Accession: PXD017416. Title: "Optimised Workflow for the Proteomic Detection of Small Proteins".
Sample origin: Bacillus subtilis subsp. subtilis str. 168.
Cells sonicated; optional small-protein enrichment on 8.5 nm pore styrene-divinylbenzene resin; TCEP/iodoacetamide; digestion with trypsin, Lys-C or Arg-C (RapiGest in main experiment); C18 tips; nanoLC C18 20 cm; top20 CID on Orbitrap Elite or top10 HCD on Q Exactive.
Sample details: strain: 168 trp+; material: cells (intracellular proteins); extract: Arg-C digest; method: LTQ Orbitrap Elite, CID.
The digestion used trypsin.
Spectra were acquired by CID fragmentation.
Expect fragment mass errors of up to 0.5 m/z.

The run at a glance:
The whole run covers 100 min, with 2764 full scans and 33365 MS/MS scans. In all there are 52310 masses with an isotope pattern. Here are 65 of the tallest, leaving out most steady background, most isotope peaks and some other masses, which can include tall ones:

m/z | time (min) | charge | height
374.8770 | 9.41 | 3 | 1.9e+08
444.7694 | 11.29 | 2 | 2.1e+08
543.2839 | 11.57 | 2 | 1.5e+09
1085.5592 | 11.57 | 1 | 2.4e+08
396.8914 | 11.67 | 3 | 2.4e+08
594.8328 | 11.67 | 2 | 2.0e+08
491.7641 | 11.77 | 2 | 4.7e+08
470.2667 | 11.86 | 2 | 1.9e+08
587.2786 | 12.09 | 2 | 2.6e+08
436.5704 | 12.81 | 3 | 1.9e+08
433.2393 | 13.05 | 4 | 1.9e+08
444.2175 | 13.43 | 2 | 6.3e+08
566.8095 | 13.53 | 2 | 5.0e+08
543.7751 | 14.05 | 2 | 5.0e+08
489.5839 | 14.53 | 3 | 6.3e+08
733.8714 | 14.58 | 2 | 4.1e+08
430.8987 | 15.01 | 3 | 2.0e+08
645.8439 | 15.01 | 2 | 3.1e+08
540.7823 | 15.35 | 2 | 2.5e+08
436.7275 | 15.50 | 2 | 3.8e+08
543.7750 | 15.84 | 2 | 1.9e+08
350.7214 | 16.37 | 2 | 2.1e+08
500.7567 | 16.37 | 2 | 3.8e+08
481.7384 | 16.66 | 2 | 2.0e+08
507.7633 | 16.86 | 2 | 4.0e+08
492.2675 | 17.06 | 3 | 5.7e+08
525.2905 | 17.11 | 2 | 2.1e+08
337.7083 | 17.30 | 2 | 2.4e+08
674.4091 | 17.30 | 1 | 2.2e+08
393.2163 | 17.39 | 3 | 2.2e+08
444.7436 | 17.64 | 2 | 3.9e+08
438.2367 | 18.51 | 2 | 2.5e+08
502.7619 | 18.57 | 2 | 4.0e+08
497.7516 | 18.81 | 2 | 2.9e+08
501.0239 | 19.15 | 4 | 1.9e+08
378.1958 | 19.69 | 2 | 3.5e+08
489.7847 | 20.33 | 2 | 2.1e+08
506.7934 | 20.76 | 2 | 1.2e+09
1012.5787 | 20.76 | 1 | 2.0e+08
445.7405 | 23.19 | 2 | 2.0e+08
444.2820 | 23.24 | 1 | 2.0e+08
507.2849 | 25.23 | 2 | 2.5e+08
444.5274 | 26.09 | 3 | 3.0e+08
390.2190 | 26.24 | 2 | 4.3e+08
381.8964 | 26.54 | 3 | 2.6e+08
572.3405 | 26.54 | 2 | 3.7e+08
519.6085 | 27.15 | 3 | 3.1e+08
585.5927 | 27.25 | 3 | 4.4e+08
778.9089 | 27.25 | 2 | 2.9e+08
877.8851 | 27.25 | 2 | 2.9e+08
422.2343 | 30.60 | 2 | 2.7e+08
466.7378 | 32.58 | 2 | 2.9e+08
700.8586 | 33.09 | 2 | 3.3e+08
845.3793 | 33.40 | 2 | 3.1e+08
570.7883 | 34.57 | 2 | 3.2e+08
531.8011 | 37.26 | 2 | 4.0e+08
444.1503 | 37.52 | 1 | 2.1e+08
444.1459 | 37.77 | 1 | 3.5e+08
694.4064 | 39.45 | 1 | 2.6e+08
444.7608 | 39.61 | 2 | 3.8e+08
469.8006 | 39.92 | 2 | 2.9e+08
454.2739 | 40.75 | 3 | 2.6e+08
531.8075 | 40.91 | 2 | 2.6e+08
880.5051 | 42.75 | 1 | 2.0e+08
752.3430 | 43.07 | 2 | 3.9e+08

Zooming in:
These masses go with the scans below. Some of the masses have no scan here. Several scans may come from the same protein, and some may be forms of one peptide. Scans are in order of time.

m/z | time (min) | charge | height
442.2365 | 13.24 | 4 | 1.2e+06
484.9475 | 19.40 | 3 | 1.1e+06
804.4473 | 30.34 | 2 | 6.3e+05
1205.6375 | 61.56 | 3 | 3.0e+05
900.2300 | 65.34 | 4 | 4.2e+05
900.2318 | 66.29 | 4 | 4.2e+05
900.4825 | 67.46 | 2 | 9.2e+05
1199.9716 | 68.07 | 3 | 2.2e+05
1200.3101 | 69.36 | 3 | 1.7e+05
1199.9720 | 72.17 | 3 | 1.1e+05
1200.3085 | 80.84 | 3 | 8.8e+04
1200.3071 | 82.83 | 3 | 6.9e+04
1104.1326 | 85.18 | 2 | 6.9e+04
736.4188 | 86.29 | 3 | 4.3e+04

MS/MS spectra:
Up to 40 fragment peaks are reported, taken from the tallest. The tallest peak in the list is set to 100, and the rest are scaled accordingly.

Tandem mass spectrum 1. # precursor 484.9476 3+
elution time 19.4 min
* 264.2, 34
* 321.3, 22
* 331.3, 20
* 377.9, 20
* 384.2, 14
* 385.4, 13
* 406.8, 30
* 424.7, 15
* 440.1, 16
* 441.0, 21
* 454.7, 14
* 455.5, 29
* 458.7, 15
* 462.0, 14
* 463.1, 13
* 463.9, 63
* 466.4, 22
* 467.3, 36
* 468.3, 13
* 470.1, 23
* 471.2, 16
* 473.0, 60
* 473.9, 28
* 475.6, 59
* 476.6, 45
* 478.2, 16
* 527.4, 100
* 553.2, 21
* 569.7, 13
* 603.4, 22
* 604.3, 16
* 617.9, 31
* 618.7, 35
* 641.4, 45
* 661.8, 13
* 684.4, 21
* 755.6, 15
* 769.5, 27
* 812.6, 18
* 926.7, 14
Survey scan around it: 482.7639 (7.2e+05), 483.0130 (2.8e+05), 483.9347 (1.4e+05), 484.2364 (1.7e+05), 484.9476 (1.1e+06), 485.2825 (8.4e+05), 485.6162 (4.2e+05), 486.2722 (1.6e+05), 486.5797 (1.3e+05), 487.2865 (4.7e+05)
Assigned peaks: 331.3 is y3 +GVR, 527.4 is y5 +PV, 264.2 is y5++, 641.4 is y6 +N, 321.3 is y6++, 769.5 is y8 +GA, 684.4 is b7, 812.6 is b9 +GA, 406.8 is b9++, 926.7 is b10 +N, 463.9 is b10++
Putative IDs:
  GLKNVTAGANPVGVR (confidence 0.80)
Protein: Chaperonin GroEL (groEL, P28598), if the peptide is right

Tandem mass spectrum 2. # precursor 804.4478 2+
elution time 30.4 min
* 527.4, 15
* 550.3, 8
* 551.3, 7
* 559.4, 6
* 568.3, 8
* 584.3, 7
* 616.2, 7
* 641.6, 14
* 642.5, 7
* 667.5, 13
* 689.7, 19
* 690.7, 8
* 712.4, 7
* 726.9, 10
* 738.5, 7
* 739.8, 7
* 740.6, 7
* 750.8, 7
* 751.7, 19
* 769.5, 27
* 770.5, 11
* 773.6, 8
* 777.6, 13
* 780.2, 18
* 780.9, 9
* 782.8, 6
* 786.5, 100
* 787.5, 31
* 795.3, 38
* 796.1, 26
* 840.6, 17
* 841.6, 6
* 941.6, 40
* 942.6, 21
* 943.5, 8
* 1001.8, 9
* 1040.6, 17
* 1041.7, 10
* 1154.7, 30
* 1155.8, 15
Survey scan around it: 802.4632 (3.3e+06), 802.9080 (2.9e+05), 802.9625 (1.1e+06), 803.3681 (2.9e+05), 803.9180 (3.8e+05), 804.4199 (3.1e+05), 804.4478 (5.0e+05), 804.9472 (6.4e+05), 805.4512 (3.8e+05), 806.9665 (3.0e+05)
Assigned peaks: 527.4 is y5, 641.6 is y6 +N, 712.4 is y7 +A, 769.5 is y8 +G, 840.6 is y9 +A, 941.6 is y10 +T, 1040.6 is y11 +V, 1154.7 is y12 +N, 568.3 is b5, 667.5 is b6 +V, 550.3 is b5-H2O, 795.3 is prec-H2O++, 642.5 is y6 isotope, 770.5 is y8 isotope, 841.6 is y9 isotope, 942.6 is y10 isotope, 1041.7 is y11 isotope, 1155.8 is y12 isotope
Putative IDs:
  [+26.0157]-EGLKNVTAGANPVGVR (confidence 0.85)
Protein: Chaperonin GroEL (groEL, P28598)

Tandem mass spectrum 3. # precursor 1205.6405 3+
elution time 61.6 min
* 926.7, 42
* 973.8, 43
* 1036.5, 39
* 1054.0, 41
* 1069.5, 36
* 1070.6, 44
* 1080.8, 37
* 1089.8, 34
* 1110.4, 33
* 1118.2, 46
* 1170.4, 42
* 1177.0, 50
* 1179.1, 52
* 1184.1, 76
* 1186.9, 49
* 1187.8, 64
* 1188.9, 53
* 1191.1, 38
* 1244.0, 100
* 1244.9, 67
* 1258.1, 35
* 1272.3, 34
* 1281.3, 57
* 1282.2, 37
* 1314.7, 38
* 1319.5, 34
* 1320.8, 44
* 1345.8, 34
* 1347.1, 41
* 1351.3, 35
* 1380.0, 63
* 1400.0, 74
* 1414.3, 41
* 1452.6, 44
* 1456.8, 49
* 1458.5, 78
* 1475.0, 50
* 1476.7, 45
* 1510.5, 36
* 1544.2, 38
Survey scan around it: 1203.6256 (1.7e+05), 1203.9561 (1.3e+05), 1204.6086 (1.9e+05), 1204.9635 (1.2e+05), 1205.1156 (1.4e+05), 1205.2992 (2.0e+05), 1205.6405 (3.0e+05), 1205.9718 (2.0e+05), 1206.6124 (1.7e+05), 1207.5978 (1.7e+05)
Assigned peaks: 1036.5 is y19++, 1179.1 is y22++ +GEV, 1258.1 is y24++ +TG, 1314.7 is y25++ +L, 1400.0 is y27++ +AV, 1456.8 is y28++ +I
Putative IDs:
  KAM[+15.9949]LEDIAVLTGGEVITEDLGLDLKSTQIAQ[+0.9840]LGR (confidence 0.20)
  KAM[+15.9949]LEDIAVLTGGEVITEDLGLDLKSTQ[+0.9840]IAQLGR (confidence 0.20)
These differ only in where the modification sits.
Protein: Chaperonin GroEL (groEL, P28598), if the peptide is right

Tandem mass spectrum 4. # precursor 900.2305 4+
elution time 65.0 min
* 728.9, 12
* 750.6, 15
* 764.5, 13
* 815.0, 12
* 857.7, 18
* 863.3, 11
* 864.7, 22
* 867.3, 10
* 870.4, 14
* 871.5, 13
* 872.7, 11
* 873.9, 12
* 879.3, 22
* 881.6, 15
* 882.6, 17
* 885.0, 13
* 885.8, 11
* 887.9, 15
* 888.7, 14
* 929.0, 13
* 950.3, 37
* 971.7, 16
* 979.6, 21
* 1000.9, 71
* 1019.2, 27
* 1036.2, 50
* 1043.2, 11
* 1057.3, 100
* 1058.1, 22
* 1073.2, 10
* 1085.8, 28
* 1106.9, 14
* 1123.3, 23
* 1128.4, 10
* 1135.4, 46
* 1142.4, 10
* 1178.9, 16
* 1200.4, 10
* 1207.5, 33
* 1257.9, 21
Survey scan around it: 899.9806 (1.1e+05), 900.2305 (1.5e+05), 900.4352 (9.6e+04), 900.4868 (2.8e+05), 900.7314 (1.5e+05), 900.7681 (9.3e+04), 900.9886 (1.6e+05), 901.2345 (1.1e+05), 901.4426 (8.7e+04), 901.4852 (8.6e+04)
Assigned peaks: 750.6 is y14++, 864.7 is y16++ +DL, 929.0 is y17++ +E, 979.6 is y18++ +T, 1036.2 is y19++ +I, 1085.8 is y20++ +V, 1178.9 is y22++ +GE, 1207.5 is y23++ +G, 1257.9 is y24++ +T, 764.5 is b15++, 1135.4 is b22++
Putative IDs:
  KAMLEDIAVLTGGEVITEDLGLDLKSTQIAQLGR (confidence 0.90)
Protein: Chaperonin GroEL (groEL, P28598)

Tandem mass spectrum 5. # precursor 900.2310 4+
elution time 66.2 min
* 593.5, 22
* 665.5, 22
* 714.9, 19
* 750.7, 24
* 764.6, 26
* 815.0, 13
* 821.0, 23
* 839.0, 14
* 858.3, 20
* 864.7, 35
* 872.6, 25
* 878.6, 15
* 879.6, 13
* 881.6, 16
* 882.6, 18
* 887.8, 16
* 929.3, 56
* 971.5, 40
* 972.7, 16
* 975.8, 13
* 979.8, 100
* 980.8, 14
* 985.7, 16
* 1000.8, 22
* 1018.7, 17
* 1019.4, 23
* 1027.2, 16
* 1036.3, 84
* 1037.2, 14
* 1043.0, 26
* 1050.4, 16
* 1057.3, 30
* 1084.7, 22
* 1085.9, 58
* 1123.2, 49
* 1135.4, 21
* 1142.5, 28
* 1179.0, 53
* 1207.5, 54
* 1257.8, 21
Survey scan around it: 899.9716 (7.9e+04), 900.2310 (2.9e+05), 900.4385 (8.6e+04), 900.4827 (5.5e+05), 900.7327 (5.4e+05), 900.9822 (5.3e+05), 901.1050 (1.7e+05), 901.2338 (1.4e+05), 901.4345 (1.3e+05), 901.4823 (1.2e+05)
Same precursor as scan 4. The peaks in common include scan 4's y16++, y17++, y18++, y19++, y20++, y22++, y23++ and y24++.
Assigned peaks: 665.5 is y12++, 750.7 is y14++ +GL, 864.7 is y16++ +DL, 929.3 is y17++ +E, 979.8 is y18++ +T, 1036.3 is y19++ +I, 1085.9 is y20++ +V, 1179.0 is y22++ +GE, 1207.5 is y23++ +G, 1257.8 is y24++ +T, 839.0 is y24+++, 872.6 is b8, 971.5 is b9 +V, 1084.7 is b10 +L, 593.5 is b11++ +T, 714.9 is b14++ +GGE, 764.6 is b15++ +V, 821.0 is b16++ +I, 1050.4 is b20++, 1135.4 is b22++ +GL, 1123.2 is b32+++
Putative IDs:
  KAMLEDIAVLTGGEVITEDLGLDLKSTQIAQLGR (confidence 0.90)
Protein: Chaperonin GroEL (groEL, P28598)

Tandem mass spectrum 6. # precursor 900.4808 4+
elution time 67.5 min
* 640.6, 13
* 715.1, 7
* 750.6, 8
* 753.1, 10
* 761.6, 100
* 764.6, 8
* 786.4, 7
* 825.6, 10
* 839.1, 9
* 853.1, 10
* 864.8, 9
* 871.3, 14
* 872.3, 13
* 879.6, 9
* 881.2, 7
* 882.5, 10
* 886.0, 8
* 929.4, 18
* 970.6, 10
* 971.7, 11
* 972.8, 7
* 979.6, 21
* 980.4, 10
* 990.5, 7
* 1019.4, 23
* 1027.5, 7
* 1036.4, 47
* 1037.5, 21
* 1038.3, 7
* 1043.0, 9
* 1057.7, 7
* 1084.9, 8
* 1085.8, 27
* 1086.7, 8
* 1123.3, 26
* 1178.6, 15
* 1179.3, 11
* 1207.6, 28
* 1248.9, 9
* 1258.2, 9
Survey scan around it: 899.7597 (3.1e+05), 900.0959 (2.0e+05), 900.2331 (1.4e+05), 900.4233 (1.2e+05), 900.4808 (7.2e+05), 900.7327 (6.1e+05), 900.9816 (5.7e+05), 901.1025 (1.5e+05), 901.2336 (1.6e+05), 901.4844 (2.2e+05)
Assigned peaks: 786.4 is y7, 929.4 is y17++, 1036.4 is y19++ +IT, 1179.3 is y22++ +GEV, 1207.6 is y23++ +G, 1258.2 is y24++ +T, 715.1 is b14++, 764.6 is b15++ +V, 1027.5 is y19-H2O++, 761.6 is y21-H2O+++
Putative IDs:
  KAMLEDIAVLTGGEVITEDLGLDLKSTQIAQ[+0.9840]LGR (confidence 0.35)
  KAMLEDIAVLTGGEVITEDLGLDLKSTQ[+0.9840]IAQLGR (confidence 0.30)
  KAMLEDIAVLTGGEVITEDLGLDLKSTQIAQLGR picked at isotope +1 (confidence 0.15)
Protein: Chaperonin GroEL (groEL, P28598)

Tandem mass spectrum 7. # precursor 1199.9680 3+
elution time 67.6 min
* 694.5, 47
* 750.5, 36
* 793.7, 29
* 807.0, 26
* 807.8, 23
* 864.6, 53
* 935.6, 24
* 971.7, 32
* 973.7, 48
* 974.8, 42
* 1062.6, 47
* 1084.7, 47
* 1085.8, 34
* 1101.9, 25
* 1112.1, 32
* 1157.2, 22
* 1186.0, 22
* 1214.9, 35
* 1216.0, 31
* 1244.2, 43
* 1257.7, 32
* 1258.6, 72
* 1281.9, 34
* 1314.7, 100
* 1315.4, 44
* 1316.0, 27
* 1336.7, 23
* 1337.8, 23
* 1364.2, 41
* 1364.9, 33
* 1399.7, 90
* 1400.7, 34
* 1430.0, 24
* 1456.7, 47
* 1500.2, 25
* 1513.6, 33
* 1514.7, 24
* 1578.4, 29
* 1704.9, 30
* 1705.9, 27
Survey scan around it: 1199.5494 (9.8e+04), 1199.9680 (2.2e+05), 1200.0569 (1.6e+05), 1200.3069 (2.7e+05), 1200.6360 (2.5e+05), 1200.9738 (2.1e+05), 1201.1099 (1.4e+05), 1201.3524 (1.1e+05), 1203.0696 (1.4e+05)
Same neutral mass as scan 5, in a different charge state. The peaks in common include scan 5's b9, b10, y14++ and y24++.
Assigned peaks: 973.7 is y9, 1101.9 is y10 +K, 1214.9 is y11 +L, 1500.2 is y14 +GLD, 750.5 is y14++, 807.0 is y15++ +L, 1257.7 is y24++, 1364.2 is y26++ +VL, 1399.7 is y27++ +A, 1513.6 is y29++ +DI, 971.7 is b9, 1084.7 is b10 +L, 1186.0 is b11 +T, 1281.9 is b13-H2O, 1216.0 is y11 isotope
Putative IDs:
  KAMLEDIAVLTGGEVITEDLGLDLKSTQIAQLGR (confidence 0.90)
Protein: Chaperonin GroEL (groEL, P28598)

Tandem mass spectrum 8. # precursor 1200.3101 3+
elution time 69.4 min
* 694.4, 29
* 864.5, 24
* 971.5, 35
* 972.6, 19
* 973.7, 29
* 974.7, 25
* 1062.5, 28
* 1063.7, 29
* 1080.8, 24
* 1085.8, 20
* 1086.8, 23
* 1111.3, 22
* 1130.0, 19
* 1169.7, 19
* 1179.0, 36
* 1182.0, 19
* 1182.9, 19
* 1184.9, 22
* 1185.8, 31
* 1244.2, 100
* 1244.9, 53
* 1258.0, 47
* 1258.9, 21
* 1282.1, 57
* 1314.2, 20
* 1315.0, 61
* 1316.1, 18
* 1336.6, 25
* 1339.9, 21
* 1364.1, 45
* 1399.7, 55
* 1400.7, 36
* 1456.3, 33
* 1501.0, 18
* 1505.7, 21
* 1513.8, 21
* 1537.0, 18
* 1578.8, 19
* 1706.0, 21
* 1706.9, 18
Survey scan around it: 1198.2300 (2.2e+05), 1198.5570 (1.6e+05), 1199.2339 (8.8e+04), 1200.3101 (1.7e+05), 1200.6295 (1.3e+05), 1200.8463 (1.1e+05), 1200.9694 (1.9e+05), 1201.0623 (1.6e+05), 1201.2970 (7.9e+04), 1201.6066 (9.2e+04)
Assigned peaks: 1501.0 is y14, 1179.0 is y22++, 1258.0 is y24++ +TG, 1315.0 is y25++ +L, 1364.1 is y26++ +V, 1399.7 is y27++ +A, 1456.3 is y28++ +I, 1513.8 is y29++ +D, 1578.8 is y30++ +E, 1185.8 is b11, 971.5 is b9 or y28+++
Putative IDs:
  KAMLEDIAVLTGGEVITEDLGLDLKSTQIAQ[+0.9840]LGR (confidence 0.35)
  KAMLEDIAVLTGGEVITEDLGLDLKSTQ[+0.9840]IAQLGR (confidence 0.35)
These differ only in where the modification sits.
Protein: Chaperonin GroEL (groEL, P28598), if the peptide is right

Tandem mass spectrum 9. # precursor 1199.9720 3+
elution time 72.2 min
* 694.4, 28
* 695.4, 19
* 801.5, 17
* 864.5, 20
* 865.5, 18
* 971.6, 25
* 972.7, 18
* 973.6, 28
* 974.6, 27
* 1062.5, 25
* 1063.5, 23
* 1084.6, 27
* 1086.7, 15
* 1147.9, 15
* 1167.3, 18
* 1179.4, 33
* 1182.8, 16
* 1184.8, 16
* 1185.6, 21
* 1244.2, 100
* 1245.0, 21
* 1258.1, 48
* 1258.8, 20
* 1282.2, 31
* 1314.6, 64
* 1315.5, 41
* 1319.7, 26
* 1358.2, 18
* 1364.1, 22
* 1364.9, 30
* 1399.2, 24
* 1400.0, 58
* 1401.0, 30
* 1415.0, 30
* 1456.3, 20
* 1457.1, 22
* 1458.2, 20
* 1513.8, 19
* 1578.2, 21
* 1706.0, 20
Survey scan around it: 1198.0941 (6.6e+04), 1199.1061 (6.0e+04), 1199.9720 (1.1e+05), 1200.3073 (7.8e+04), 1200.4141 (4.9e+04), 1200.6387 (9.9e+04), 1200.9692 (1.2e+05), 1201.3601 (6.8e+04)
Same neutral mass as scan 5, in a different charge state, but 6 min later. The peaks in common include scan 5's b9, b10, y16++ and y24++.
Assigned peaks: 973.6 is y9, 864.5 is y16++, 1258.1 is y24++, 1314.6 is y25++ +L, 1364.1 is y26++ +V, 1399.2 is y27++ +A, 1513.8 is y29++ +DI, 1578.2 is y30++ +E, 801.5 is b7, 971.6 is b9 +AV, 1084.6 is b10 +L, 1185.6 is b11 +T, 972.7 is b9 isotope
Putative IDs:
  KAMLEDIAVLTGGEVITEDLGLDLKSTQIAQLGR (confidence 0.90)
Protein: Chaperonin GroEL (groEL, P28598)

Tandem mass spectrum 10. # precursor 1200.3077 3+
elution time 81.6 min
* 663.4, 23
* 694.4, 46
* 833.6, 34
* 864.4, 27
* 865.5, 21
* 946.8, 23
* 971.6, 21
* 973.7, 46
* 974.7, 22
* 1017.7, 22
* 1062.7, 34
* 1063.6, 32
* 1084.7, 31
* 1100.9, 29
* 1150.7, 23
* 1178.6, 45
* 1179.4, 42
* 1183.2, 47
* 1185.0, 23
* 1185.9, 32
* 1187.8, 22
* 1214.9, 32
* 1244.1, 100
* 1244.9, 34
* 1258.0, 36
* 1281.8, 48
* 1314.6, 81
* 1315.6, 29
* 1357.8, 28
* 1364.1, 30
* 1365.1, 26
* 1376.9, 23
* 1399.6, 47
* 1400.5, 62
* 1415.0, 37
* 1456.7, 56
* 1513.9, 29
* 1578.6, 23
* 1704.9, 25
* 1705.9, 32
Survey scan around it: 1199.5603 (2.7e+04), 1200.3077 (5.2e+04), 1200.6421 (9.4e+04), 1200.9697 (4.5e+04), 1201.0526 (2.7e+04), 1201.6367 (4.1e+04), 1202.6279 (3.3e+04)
Assigned peaks: 1150.7 is y21++, 1179.4 is y22++ +G, 1258.0 is y24++ +TG, 1314.6 is y25++ +L, 1364.1 is y26++ +V, 1399.6 is y27++ +A, 1456.7 is y28++ +I, 1513.9 is y29++ +D, 1578.6 is y30++ +E, 1084.7 is b10, 1185.9 is b11 +T
Putative IDs:
  KAMLEDIAVLTGGEVITEDLGLDLKSTQ[+0.9840]IAQLGR (confidence 0.10)
  KAMLEDIAVLTGGEVITEDLGLDLKSTQIAQ[+0.9840]LGR (confidence 0.10)
  KAMLEDIAVLTGGEVITEDLGLDLKSTQIAQLGR picked at isotope +1 (confidence 0.10)
Protein: Chaperonin GroEL (groEL, P28598), if the peptide is right

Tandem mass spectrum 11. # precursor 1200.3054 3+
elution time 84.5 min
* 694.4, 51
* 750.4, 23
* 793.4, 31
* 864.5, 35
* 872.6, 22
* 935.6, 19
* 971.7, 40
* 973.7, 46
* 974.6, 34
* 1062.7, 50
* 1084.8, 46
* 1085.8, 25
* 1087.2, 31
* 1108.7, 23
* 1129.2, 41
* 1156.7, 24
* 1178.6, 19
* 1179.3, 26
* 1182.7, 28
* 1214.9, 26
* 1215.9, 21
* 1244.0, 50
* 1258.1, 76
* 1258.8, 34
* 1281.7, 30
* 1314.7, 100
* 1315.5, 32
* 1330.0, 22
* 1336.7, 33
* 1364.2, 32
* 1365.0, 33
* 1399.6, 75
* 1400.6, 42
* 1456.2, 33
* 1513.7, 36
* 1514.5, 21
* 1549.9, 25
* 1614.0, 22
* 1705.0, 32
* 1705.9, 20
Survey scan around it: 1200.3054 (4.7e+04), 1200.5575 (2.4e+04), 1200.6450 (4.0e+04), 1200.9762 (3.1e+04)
Assigned peaks: 1614.0 is y15, 1179.3 is y22++, 1258.1 is y24++ +TG, 1314.7 is y25++ +L, 1364.2 is y26++ +V, 1399.6 is y27++ +A, 1456.2 is y28++ +I, 1513.7 is y29++ +D, 872.6 is b8, 971.7 is b9 +V, 1084.8 is b10 +L, 1214.9 is a12, 1085.8 is b10 isotope
Putative IDs:
  KAMLEDIAVLTGGEVITEDLGLDLKSTQ[+0.9840]IAQLGR (confidence 0.15)
  KAMLEDIAVLTGGEVITEDLGLDLKSTQIAQ[+0.9840]LGR (confidence 0.15)
  KAMLEDIAVLTGGEVITEDLGLDLKSTQIAQLGR picked at isotope +1 (confidence 0.10)
Protein: Chaperonin GroEL (groEL, P28598), if the peptide is right

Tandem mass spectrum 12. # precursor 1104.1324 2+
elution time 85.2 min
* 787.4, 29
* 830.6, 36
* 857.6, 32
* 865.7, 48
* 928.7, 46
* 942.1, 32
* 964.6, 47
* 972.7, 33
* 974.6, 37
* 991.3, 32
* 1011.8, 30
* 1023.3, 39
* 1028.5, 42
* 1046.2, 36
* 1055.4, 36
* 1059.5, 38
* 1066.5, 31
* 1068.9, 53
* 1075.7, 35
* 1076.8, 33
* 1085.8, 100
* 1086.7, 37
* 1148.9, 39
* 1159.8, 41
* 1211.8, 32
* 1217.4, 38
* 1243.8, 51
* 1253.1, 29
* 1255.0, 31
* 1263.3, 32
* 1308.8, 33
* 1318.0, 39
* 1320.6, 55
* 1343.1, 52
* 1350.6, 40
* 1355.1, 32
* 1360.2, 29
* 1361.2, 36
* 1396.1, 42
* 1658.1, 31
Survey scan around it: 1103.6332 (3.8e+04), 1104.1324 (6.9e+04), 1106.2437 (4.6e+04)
Assigned peaks: 857.6 is y8, 928.7 is y9 +A, 1243.8 is y12 +EGE, 1343.1 is y13 +V, 1658.1 is y16 +AED, 865.7 is b8, 964.6 is b9 +V, 1350.6 is b13
Putative IDs:
  PLLLIAEDVEGEALATLVVNK (confidence 0.65)
  PLLIIAEDVEGEALATLVVNK (confidence 0.20)
These differ only by I and L, which have the same mass.
Protein: Chaperonin GroEL (groEL, P28598), if the peptide is right

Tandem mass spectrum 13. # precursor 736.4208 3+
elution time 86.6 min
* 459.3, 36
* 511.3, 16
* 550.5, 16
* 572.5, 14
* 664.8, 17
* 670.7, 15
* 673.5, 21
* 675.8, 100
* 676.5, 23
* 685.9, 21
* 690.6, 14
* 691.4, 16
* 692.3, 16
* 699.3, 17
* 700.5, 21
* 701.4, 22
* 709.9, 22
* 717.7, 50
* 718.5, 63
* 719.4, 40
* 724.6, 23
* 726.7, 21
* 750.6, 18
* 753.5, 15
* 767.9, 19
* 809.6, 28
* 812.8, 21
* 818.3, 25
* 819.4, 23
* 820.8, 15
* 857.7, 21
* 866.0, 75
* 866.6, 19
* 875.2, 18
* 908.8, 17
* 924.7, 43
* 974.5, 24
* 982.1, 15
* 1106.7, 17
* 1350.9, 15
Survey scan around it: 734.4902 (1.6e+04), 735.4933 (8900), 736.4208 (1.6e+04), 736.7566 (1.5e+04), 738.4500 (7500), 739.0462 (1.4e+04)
Assigned peaks: 459.3 is y4, 572.5 is y5 +L, 673.5 is y6 +T, 857.7 is y8 +LA, 550.5 is b5, 750.6 is b7 +AE, 1350.9 is b13, 675.8 is b13++, 875.2 is b17++, 924.7 is b18++ +V, 974.5 is b19++ +V, 726.7 is y7-H2O, 820.8 is y16-H2O++, 809.6 is b16-H2O++, 866.0 is b17-H2O++
Putative IDs:
  PLLLIAEDVEGEALATLVVNK (confidence 0.70)
  PLLIIAEDVEGEALATLVVNK (confidence 0.20)
These differ only by I and L, which have the same mass.
Protein: Chaperonin GroEL (groEL, P28598)

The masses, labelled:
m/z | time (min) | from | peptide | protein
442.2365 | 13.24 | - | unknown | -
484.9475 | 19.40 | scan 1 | GLKNVTAGANPVGVR (uncertain) | groEL, if the peptide is right
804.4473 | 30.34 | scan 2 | [+26.0157]-EGLKNVTAGANPVGVR | groEL
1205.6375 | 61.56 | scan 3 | KAM[+15.9949]LEDIAVLTGGEVITEDLGLDLKSTQIAQ[+0.9840]LGR (only a guess) | groEL, if the peptide is right
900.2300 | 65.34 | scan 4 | KAMLEDIAVLTGGEVITEDLGLDLKSTQIAQLGR | groEL
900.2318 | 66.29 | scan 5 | KAMLEDIAVLTGGEVITEDLGLDLKSTQIAQLGR | groEL
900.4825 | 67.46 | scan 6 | KAMLEDIAVLTGGEVITEDLGLDLKSTQIAQ[+0.9840]LGR (modification uncertain) | groEL
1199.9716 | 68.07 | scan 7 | KAMLEDIAVLTGGEVITEDLGLDLKSTQIAQLGR | groEL
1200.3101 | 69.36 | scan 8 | KAMLEDIAVLTGGEVITEDLGLDLKSTQIAQ[+0.9840]LGR (only a guess) | groEL, if the peptide is right
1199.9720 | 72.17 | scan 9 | KAMLEDIAVLTGGEVITEDLGLDLKSTQIAQLGR | groEL
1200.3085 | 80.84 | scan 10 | KAMLEDIAVLTGGEVITEDLGLDLKSTQ[+0.9840]IAQLGR (only a guess) | groEL, if the peptide is right
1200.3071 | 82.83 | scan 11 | KAMLEDIAVLTGGEVITEDLGLDLKSTQ[+0.9840]IAQLGR (only a guess) | groEL, if the peptide is right
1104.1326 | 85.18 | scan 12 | PLLLIAEDVEGEALATLVVNK (uncertain) | groEL, if the peptide is right
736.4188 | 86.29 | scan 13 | PLLLIAEDVEGEALATLVVNK (I or L uncertain) | groEL

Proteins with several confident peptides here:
- Scans 2, 4, 5, 6, 7, 9 and 13: 3 peptides of Chaperonin GroEL (groEL, P28598). These scans cover residues 101-116, 244-264 and 284-317 of its 544 residues. Scans 1, 3, 8, 10, 11 and 12 may belong here too.